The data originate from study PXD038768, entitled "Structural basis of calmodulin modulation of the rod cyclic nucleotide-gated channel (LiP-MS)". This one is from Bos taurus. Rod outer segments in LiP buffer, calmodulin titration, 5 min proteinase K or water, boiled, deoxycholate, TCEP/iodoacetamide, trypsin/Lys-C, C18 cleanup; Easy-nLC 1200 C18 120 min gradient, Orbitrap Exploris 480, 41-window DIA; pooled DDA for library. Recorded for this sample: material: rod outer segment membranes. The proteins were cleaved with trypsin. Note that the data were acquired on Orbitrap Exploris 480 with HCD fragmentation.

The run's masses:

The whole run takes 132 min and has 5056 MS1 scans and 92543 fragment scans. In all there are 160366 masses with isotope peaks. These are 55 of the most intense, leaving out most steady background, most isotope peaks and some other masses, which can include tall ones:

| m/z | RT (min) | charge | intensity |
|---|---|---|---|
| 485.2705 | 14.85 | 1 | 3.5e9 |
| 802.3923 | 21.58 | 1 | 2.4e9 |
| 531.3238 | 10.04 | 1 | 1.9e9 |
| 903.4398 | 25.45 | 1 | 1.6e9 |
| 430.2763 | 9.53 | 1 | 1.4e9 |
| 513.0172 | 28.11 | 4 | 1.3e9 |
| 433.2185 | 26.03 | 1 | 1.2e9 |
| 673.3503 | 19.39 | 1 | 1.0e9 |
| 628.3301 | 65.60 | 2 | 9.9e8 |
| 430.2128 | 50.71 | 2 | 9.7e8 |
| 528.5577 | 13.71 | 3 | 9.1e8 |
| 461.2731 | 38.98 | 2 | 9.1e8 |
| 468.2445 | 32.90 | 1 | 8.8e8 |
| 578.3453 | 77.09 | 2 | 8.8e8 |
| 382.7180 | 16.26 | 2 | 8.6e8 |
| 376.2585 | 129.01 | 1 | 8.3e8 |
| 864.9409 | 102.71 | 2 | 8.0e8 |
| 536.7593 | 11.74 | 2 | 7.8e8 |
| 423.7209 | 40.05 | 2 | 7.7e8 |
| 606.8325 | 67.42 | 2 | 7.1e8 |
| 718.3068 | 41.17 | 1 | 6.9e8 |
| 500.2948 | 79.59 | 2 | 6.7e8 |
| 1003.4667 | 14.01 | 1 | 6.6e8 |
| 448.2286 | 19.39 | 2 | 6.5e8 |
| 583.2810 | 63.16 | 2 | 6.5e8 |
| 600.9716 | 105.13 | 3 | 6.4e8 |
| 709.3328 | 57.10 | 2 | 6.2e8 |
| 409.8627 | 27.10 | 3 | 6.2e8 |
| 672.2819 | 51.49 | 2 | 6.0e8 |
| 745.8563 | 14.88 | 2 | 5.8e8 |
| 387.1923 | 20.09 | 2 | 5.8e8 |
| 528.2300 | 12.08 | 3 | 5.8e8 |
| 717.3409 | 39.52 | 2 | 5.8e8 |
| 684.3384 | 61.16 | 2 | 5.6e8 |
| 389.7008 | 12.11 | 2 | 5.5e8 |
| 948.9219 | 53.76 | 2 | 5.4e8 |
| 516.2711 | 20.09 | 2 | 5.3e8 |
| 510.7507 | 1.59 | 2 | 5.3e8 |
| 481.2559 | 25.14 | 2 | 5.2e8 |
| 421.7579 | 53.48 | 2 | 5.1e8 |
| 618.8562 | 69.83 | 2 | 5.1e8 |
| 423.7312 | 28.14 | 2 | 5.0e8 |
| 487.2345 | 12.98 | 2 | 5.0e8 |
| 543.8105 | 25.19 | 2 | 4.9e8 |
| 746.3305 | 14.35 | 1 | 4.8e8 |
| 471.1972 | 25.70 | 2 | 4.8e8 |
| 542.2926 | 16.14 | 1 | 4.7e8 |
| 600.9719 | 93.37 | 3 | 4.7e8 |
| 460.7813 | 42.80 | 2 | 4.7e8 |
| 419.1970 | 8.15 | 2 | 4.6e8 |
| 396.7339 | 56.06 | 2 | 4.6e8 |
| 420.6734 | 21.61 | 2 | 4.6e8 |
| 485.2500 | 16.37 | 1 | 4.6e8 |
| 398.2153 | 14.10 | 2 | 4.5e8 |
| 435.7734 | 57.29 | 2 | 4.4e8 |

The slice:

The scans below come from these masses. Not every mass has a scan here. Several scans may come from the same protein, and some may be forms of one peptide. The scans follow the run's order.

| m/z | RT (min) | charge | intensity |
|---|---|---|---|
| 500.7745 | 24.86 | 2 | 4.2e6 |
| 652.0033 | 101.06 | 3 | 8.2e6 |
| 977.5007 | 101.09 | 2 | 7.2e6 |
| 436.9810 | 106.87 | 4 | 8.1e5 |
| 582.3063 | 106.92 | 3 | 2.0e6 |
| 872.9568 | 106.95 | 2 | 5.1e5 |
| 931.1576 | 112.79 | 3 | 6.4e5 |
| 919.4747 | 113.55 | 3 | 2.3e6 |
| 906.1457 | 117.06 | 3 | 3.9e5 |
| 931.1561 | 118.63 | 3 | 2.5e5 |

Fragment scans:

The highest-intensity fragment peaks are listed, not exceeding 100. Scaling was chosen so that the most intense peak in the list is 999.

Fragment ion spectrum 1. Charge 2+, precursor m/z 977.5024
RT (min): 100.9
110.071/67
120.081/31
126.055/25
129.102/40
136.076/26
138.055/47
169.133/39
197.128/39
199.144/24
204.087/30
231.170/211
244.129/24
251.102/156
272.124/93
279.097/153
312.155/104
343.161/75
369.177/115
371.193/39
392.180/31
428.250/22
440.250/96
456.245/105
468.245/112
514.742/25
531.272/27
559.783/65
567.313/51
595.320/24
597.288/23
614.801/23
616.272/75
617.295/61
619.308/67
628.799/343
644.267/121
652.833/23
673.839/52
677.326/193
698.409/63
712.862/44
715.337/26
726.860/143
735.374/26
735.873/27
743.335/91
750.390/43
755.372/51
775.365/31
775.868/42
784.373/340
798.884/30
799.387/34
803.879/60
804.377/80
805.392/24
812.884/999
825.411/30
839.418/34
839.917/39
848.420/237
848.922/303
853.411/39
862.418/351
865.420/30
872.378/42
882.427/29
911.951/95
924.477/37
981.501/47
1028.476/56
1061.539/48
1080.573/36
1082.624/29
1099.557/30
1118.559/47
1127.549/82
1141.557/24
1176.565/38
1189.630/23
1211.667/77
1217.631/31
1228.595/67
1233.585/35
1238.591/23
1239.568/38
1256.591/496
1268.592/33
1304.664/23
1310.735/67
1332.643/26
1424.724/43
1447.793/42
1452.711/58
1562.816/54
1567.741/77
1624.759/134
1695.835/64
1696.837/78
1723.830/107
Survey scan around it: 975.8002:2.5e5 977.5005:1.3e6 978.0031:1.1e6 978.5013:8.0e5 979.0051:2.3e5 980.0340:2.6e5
Peak annotations:
mz,ion
231.17,y2 +VL
698.41,y7
1082.62,y10 +RVE
1211.67,y11 +E
1310.74,y12 +V
1447.79,y13 +H
1562.82,y14 +D
279.10,b2 +DY
392.18,b3 +I
644.27,b5 +DH
743.34,b6 +V
872.38,b7 +E
1028.48,b8 +R
514.74,b8 2+
1127.55,b9 +V
1256.59,b10 +E
628.80,b10 2+
677.33,b11 2+ +P
1452.71,b12 +V
726.86,b12 2+
1567.74,b13 +D
784.37,b13 2+
1624.76,b14 +G
812.88,b14 2+
1723.83,b15 +V
862.42,b15 2+
911.95,b16 2+ +V
1239.57,b10-NH3
775.37,b13-H2O 2+
803.88,b14-H2O 2+
804.38,b14-NH3 2+
853.41,b15-H2O 2+
251.10,a2
616.27,a5
715.34,a6
1099.56,a9
1228.60,a10
1424.72,a12
1695.84,a15
169.13,internal PV-CO
197.13,internal PV
199.14,internal VV
272.12,internal VDG
312.16,internal PVD
369.18,internal PVDG
371.19,internal VDGV
468.25,internal PVDGV
567.31,internal PVDGVV
110.07,immonium H
136.08,immonium Y
775.87,b13-H2O 2+ 13C
1696.84,a15 13C
Leading candidate: DYIDHVERVEPVDGVVL
Confidence: secure, 99%

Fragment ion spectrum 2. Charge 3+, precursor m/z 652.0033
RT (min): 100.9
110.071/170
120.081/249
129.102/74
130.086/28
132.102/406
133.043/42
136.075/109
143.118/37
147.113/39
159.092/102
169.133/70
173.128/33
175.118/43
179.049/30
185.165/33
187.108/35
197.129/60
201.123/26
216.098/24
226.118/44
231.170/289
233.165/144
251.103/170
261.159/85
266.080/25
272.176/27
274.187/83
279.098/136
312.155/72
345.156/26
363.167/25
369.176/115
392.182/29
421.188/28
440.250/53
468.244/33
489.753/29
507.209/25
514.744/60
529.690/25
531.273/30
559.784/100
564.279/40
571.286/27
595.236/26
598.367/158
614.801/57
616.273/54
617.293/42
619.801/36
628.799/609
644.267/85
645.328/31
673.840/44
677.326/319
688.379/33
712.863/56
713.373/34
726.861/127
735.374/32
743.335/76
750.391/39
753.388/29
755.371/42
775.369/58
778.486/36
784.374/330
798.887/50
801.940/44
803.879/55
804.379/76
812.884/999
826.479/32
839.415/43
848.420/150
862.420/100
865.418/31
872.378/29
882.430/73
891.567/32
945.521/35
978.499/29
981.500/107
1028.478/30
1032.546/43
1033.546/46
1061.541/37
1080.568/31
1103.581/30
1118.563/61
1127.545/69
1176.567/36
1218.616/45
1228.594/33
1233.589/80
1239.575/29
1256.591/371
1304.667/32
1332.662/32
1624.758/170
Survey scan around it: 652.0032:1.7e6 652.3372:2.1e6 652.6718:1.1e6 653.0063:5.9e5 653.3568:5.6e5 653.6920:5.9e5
Same neutral mass as scan 1, in a different charge state and at about the same time. The peaks in common include that scan's b10 2+, b11 2+, b12 2+, b13 2+, b14, b14 2+, b15 2+ and y2.
Peak annotations:
mz,ion
132.10,y1 +L
231.17,y2 +V
279.10,b2 +DY
392.18,b3 +I
507.21,b4 +D
644.27,b5 +H
743.34,b6 +V
872.38,b7 +E
1028.48,b8 +R
514.74,b8 2+
1127.55,b9 +V
564.28,b9 2+
1256.59,b10 +E
628.80,b10 2+
677.33,b11 2+ +P
726.86,b12 2+ +V
784.37,b13 2+ +D
1624.76,b14 +G
812.88,b14 2+
862.42,b15 2+ +V
363.17,b6-H2O 2+
1239.58,b10-NH3
775.37,b13-H2O 2+
803.88,b14-H2O 2+
251.10,a2
616.27,a5
1228.59,a10
169.13,internal PV-CO
197.13,internal PV
312.16,internal PVD
369.18,internal PVDG
468.24,internal PVDGV
110.07,immonium H
136.08,immonium Y
804.38,b14-H2O 2+ 13C
Leading candidate: DYIDHVERVEPVDGVVL
Confidence: secure, 99%

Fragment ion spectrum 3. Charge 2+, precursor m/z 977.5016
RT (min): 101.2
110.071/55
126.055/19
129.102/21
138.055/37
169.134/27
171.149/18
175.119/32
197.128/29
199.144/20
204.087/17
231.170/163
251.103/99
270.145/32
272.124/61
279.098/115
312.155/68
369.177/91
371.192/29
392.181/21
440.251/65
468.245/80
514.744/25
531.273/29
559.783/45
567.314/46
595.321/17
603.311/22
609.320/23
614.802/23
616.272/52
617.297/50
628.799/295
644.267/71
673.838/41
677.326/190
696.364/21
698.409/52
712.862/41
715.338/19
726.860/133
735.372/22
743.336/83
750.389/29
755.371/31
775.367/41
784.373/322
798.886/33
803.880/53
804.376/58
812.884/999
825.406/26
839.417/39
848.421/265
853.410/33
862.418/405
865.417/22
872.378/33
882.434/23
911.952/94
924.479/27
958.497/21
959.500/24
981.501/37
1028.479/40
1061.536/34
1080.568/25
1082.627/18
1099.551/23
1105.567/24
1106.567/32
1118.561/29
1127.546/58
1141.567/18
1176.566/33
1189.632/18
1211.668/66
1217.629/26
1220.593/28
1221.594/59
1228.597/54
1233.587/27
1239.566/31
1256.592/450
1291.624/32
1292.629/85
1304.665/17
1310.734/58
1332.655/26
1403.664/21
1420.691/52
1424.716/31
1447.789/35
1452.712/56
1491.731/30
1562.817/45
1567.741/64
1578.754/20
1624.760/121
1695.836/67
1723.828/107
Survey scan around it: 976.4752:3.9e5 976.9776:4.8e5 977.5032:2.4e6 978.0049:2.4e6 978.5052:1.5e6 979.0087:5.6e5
The same neutral mass as scan 2, at another charge and at about the same time. The peaks in common include that scan's b10 2+, b11 2+, b12 2+, b13 2+, b14, b14 2+, b15 2+ and y2.
Peak annotations:
mz,ion
231.17,y2 +VL
698.41,y7
1082.63,y10 +RVE
1211.67,y11 +E
1310.73,y12 +V
1447.79,y13 +H
1562.82,y14 +D
279.10,b2 +DY
392.18,b3 +I
644.27,b5 +DH
743.34,b6 +V
872.38,b7 +E
1028.48,b8 +R
514.74,b8 2+
1127.55,b9 +V
1256.59,b10 +E
628.80,b10 2+
677.33,b11 2+ +P
1452.71,b12 +V
726.86,b12 2+
1567.74,b13 +D
784.37,b13 2+
1624.76,b14 +G
812.88,b14 2+
1723.83,b15 +V
862.42,b15 2+
911.95,b16 2+ +V
1239.57,b10-NH3
775.37,b13-H2O 2+
803.88,b14-H2O 2+
804.38,b14-NH3 2+
853.41,b15-H2O 2+
251.10,a2
616.27,a5
715.34,a6
1099.55,a9
1228.60,a10
1424.72,a12
1695.84,a15
169.13,internal PV-CO
171.15,internal VV-CO
197.13,internal PV
199.14,internal VV
272.12,internal VDG
312.16,internal PVD
369.18,internal PVDG
371.19,internal VDGV
468.25,internal PVDGV
567.31,internal PVDGVV
110.07,immonium H
Leading candidate: DYIDHVERVEPVDGVVL
Confidence: secure, 99%

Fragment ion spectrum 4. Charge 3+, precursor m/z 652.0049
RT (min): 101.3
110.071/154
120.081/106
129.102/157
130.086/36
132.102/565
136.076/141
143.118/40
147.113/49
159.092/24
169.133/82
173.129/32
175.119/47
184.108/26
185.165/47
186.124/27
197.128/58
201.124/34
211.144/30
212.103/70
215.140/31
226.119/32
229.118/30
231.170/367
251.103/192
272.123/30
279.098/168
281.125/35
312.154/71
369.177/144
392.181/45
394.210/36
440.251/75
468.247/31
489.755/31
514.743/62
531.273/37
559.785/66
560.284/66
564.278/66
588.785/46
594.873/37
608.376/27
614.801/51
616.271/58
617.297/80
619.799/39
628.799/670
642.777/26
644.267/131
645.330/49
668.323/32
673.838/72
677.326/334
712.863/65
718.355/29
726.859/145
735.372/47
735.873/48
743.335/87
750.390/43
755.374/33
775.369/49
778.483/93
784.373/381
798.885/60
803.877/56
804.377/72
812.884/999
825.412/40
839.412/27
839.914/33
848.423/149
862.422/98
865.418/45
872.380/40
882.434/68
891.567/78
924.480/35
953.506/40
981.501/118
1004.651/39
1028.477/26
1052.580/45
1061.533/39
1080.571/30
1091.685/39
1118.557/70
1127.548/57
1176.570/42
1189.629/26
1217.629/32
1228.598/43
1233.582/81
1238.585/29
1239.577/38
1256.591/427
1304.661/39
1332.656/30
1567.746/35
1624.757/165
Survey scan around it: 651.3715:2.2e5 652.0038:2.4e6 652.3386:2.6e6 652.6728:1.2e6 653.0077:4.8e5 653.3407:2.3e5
Same neutral mass as scan 1, in a different charge state and at about the same time. The peaks in common include that scan's b11 2+, b12 2+, b13, b13 2+, b14, b14 2+, b15 2+ and y2.
Peak annotations:
mz,ion
132.10,y1 +L
231.17,y2 +V
279.10,b2 +DY
392.18,b3 +I
644.27,b5 +DH
743.34,b6 +V
872.38,b7 +E
1028.48,b8 +R
514.74,b8 2+
1127.55,b9 +V
564.28,b9 2+
1256.59,b10 +E
628.80,b10 2+
677.33,b11 2+ +P
726.86,b12 2+ +V
1567.75,b13 +D
784.37,b13 2+
1624.76,b14 +G
812.88,b14 2+
862.42,b15 2+ +V
1238.59,b10-H2O
619.80,b10-H2O 2+
668.32,b11-H2O 2+
775.37,b13-H2O 2+
803.88,b14-H2O 2+
804.38,b14-NH3 2+
251.10,a2
616.27,a5
1228.60,a10
169.13,internal PV-CO
197.13,internal PV
201.12,internal ID-CO
229.12,internal ID
272.12,internal VDG
312.15,internal PVD
369.18,internal PVDG
468.25,internal PVDGV
110.07,immonium H
136.08,immonium Y
Leading candidate: DYIDHVERVEPVDGVVL
Confidence: secure, 99%

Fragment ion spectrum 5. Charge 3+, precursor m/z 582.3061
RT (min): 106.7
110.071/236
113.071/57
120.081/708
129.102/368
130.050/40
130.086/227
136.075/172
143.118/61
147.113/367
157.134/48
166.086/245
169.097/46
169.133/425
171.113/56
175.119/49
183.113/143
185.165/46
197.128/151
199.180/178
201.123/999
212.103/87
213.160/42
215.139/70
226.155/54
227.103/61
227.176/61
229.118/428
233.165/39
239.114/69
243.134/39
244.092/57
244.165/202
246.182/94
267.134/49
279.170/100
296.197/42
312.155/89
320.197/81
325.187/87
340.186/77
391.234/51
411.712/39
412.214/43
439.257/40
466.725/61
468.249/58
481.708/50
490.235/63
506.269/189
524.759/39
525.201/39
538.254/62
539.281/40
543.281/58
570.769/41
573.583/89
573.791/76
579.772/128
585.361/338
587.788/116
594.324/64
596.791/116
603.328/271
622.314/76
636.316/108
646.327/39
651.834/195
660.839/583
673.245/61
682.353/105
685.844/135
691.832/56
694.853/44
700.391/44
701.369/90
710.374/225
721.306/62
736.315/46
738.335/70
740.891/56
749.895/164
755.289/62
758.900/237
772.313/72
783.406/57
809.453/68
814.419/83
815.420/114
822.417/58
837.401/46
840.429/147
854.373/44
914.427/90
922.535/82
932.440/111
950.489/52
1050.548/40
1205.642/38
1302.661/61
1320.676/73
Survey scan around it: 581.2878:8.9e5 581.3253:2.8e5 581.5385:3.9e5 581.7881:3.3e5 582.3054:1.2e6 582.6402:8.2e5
Peak annotations:
mz,ion
147.11,y1 +K
246.18,y2 +V
585.36,y5 +PEL
738.34,y6 +D(+37.95)
837.40,y7 +V
950.49,y8 +L
1205.64,y11 +GVV
603.33,y11 2+
1320.68,y12 +D
660.84,y12 2+
710.37,y13 2+ +V
758.90,y14 2+ +P
506.27,y14 3+
229.12,b2 +VE
129.10,y1-H2O
130.09,y1-NH3
721.31,y6-NH3
594.32,y11-H2O 2+
1302.66,y12-H2O
651.83,y12-H2O 2+
701.37,y13-H2O 2+
749.90,y14-H2O 2+
814.42,y15-H2O 2+
201.12,a2
312.16,internal PVD
340.19,internal PEL
439.26,internal PELV
468.25,internal PVDGV
Leading candidate: VEPVDGVVLVDPELVK with a calcium ion in place of two protons (+37.947 Da) (unlocalised)
Confidence: probable, 90%

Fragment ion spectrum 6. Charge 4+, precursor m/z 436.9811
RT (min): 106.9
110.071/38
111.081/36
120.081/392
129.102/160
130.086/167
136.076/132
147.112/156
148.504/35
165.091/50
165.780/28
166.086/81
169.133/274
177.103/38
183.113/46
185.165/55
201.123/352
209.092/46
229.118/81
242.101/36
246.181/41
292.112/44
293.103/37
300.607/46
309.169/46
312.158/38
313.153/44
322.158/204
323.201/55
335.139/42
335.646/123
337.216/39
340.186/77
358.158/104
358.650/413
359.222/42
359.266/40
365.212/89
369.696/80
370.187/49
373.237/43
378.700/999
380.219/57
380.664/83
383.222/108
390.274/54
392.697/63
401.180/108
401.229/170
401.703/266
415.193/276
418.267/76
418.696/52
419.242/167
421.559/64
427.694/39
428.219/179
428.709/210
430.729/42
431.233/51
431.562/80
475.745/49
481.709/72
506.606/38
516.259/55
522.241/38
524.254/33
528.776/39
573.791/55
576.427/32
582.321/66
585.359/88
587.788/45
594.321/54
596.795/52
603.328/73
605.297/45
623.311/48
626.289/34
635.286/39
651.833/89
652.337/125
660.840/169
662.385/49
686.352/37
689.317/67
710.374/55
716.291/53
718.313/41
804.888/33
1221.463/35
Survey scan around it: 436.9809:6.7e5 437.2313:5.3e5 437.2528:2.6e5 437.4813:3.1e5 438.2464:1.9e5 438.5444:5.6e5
Same neutral mass as scan 5, at another charge and at about the same time. A modification may sit on another residue here, which would move the fragments between the two sites. Recurring here: that scan's b2, y1, y2, y11 2+, y12 2+ and y13 2+.
Peak annotations:
mz,ion
147.11,y1 +K
246.18,y2 +V
359.27,y3 +L
623.31,y5 +PE(+37.95)
312.16,y5 2+
475.75,y8 2+ +LVD
603.33,y11 2+ +GVV
660.84,y12 2+ +D
710.37,y13 2+ +V
229.12,b2 +VE
129.10,y1-H2O
130.09,y1-NH3
605.30,y5-H2O
594.32,y11-H2O 2+
651.83,y12-H2O 2+
201.12,a2
652.34,y12-H2O 2+ 13C
Leading candidate: VEPVDGVVLVDPELVK with a calcium ion in place of two protons (+37.947 Da) (unlocalised)
Confidence: probable, 90%

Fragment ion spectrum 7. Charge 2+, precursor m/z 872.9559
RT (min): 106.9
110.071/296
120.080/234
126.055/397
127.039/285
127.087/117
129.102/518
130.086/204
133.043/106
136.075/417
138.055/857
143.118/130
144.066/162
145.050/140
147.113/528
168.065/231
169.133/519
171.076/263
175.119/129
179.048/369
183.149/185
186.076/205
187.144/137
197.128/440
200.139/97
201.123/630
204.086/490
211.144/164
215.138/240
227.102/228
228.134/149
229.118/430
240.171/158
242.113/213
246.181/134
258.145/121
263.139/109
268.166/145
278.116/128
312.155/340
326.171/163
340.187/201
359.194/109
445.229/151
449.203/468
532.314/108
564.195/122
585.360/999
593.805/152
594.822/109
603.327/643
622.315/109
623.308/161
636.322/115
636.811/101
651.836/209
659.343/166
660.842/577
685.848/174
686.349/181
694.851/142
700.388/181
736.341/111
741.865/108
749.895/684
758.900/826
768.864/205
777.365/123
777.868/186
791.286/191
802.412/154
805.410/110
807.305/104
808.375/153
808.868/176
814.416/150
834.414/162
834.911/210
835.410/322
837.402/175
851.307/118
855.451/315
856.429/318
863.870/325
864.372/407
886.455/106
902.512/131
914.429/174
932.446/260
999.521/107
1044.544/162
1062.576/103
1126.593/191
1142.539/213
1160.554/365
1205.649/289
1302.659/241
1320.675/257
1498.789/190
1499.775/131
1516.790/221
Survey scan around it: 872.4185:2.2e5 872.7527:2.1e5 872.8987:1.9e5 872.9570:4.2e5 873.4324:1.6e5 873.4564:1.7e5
The same neutral mass as scan 5, in a different charge state and at about the same time. The peaks in common include that scan's y2, y5, y7, y11, y11 2+, y12, y12 2+ and y14 2+.
Peak annotations:
mz,ion
147.11,y1 +K
246.18,y2 +V
585.36,y5 +PEL
837.40,y7 +VD(+37.95)
1205.65,y11
603.33,y11 2+
1320.68,y12 +D
660.84,y12 2+
1516.79,y14 +PV
758.90,y14 2+
229.12,b2 +VE
326.17,b3 +P
1160.55,b11
129.10,y1-H2O
130.09,y1-NH3
1302.66,y12-H2O
651.84,y12-H2O 2+
1498.79,y14-H2O
1499.78,y14-NH3
749.90,y14-H2O 2+
814.42,y15-H2O 2+
1142.54,b11-H2O
201.12,a2
312.16,internal PVD
340.19,internal PEL
Leading candidate: VEPVDGVVLVDPELVK with a calcium ion in place of two protons (+37.947 Da); the site is not settled
Confidence: probable, 90%

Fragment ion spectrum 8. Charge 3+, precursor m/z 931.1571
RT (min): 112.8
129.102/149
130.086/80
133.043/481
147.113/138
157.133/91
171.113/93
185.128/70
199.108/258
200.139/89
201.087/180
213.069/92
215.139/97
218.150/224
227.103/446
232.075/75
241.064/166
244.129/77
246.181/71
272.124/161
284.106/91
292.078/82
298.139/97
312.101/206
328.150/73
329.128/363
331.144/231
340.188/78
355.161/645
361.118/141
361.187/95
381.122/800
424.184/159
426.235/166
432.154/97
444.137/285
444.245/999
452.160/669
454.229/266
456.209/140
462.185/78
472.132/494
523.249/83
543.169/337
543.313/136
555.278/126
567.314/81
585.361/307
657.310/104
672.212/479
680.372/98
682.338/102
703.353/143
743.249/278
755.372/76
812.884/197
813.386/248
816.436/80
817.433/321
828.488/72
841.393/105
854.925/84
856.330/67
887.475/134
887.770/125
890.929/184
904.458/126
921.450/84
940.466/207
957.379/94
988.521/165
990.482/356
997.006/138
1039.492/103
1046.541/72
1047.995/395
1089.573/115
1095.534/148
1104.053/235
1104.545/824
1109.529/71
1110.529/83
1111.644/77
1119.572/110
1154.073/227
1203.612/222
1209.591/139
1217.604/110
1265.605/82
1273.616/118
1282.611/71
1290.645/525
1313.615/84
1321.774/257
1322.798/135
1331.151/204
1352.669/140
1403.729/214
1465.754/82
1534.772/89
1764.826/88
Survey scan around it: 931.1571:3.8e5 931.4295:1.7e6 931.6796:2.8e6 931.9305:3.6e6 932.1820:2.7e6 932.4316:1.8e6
Peak annotations:
mz,ion
147.11,y1 +K
246.18,y2 +V
585.36,y5 +PEL
1313.62,b10
657.31,b10 2+
755.37,b12 2+ +PV
812.88,b13 2+ +D
841.39,b14 2+ +G
890.93,b15 2+ +V
940.47,b16 2+ +V
997.01,b17 2+ +L
1046.54,b18 2+ +V
1104.05,b19 2+ +D
129.10,y1-H2O
130.09,y1-NH3
1095.53,b19-NH3 2+
813.39,b13 2+ 13C
Leading candidate: DYIDH(+57.02)VERVEPVDGVVLVDPELVK
Confidence: outside chance, 20%
Also possible: DYIDHVERVE(+57.02)PVDGVVLVDPELVK - outside chance, 5%

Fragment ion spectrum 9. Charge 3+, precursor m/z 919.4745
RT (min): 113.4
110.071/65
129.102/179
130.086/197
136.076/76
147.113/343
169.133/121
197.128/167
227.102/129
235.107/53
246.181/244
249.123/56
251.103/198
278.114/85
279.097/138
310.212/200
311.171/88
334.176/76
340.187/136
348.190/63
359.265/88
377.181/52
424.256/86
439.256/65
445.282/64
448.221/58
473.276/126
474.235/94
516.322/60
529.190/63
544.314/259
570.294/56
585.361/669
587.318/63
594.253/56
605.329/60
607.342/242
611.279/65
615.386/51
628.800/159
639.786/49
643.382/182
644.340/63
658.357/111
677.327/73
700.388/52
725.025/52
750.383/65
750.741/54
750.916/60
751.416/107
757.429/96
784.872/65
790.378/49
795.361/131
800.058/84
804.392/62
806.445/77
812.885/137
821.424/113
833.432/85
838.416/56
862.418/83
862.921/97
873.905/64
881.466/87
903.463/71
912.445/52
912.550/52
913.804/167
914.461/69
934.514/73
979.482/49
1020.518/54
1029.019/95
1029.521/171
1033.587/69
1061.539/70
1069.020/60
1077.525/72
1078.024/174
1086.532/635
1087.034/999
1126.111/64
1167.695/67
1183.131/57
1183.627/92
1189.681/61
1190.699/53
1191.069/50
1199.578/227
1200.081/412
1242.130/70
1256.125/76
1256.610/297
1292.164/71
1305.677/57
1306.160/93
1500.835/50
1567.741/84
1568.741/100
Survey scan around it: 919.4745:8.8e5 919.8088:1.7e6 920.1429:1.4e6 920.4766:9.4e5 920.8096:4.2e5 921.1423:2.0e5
Peak annotations: no ion series assigned
Leading candidate: unknown

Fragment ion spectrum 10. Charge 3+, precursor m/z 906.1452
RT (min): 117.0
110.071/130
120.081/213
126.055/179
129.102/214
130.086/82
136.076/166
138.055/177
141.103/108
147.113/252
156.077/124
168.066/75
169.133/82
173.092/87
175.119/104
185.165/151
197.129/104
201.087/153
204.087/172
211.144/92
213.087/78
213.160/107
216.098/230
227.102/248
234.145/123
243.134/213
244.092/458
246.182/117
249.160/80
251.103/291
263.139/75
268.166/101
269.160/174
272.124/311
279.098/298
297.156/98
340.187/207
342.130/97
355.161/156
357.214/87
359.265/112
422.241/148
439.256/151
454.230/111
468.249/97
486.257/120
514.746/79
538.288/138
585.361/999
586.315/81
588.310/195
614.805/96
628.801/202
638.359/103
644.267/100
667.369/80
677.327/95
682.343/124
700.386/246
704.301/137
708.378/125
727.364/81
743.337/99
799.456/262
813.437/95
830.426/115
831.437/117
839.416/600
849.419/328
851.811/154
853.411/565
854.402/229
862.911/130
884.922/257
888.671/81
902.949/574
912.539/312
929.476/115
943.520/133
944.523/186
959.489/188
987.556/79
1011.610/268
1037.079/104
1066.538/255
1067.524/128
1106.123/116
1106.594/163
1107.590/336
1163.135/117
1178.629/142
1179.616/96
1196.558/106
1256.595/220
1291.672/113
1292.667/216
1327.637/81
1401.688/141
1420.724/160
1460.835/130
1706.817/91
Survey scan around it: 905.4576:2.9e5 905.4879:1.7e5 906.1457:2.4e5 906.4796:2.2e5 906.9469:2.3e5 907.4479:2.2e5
Relative to scan 4, this peptide measures about 762.42 Da heavier. The peaks in common include that scan's b2, b5, b6, b8 2+, b10, b10 2+ and b11 2+.
Peak annotations:
mz,ion
147.11,y1 +K
246.18,y2 +V
359.27,y3 +L
585.36,y5 +PE
700.39,y6 +D
799.46,y7 +V
912.54,y8 +L
1011.61,y9 +V
1460.84,y14
987.56,y18 2+
1037.08,y19 2+ +V
1163.14,y21 2+ +DH
279.10,b2 +DY
644.27,b5 +IDH
743.34,b6 +V
514.75,b8 2+ +ER
1256.60,b10 +VE
628.80,b10 2+
677.33,b11 2+ +P
853.41,b15 2+
902.95,b16 2+ +V
959.49,b17 2+ +L
1066.54,b19 2+ +VD
129.10,y1-H2O
130.09,y1-NH3
251.10,a2
340.19,internal PEL
342.13,internal DPE
439.26,internal PELV
110.07,immonium H
136.08,immonium Y
Leading candidate: DYIDHVERVEPVD(-18.01)GVVLVDPELVK
Confidence: probable, 85%

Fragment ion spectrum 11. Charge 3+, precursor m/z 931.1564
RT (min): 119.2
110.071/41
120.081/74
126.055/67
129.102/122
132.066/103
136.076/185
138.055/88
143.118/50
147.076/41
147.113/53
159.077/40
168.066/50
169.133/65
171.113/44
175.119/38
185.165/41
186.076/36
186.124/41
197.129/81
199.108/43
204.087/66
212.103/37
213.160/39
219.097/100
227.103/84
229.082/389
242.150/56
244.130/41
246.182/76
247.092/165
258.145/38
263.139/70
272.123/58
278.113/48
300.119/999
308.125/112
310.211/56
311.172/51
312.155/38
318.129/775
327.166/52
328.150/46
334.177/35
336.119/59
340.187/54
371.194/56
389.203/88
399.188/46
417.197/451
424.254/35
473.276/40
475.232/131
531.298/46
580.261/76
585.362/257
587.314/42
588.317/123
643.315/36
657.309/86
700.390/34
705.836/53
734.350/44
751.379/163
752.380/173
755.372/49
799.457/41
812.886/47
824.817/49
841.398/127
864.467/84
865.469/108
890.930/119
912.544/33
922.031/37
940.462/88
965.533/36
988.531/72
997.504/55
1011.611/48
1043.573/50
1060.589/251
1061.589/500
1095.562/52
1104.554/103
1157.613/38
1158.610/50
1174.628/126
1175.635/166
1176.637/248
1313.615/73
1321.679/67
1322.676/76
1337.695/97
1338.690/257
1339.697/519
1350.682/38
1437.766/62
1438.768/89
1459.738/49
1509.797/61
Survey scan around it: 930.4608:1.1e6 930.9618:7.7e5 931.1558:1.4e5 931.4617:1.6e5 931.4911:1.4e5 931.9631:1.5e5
Peak annotations:
mz,ion
147.11,y1 +K
246.18,y2 +V
585.36,y5 +PEL
700.39,y6 +D
799.46,y7 +V
912.54,y8 +L
1011.61,y9 +V
336.12,b2 +D(+57.02)Y
1313.62,b10
657.31,b10 2+
705.84,b11 2+ +P
755.37,b12 2+ +V
812.89,b13 2+ +D
841.40,b14 2+ +G
890.93,b15 2+ +V
940.46,b16 2+ +V
129.10,y1-H2O
308.13,a2
110.07,immonium H
136.08,immonium Y
Leading candidate: D(+57.02)YIDHVERVEPVDGVVLVDPELVK
Confidence: outside chance, 20%
Also possible: DYIDH(+57.02)VERVEPVDGVVLVDPELVK - outside chance, 5%

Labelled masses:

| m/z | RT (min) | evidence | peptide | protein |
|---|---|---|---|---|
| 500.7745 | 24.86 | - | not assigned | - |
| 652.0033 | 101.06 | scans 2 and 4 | DYIDHVERVEPVDGVVL | SAG |
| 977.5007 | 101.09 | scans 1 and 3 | DYIDHVERVEPVDGVVL | SAG |
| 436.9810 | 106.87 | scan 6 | VEPVDGVVLVDPELVK and a calcium ion in place of two protons (+37.947 Da), position not fixed by the fragments | SAG |
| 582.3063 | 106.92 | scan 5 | VEPVDGVVLVDPELVK with a calcium ion in place of two protons (+37.947 Da); the site is not settled | SAG |
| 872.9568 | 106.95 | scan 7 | VEPVDGVVLVDPELVK plus a calcium ion in place of two protons (+37.947 Da), site not determined | SAG |
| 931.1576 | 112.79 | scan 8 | DYIDH(+57.02)VERVEPVDGVVLVDPELVK (only a guess) | SAG, if the peptide is right |
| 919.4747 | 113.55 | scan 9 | not assigned | - |
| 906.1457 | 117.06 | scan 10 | DYIDHVERVEPVD(-18.01)GVVLVDPELVK | SAG |
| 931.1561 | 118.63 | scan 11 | D(+57.02)YIDHVERVEPVDGVVLVDPELVK (only a guess) | SAG, if the peptide is right |

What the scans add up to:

- Scans 1, 2, 3, 4, 5, 6, 7 and 10: 3 peptides of S-arrestin (SAG, P08168). These scans cover residues 30-53 of its 404 residues. Scans 8 and 11 may belong here too.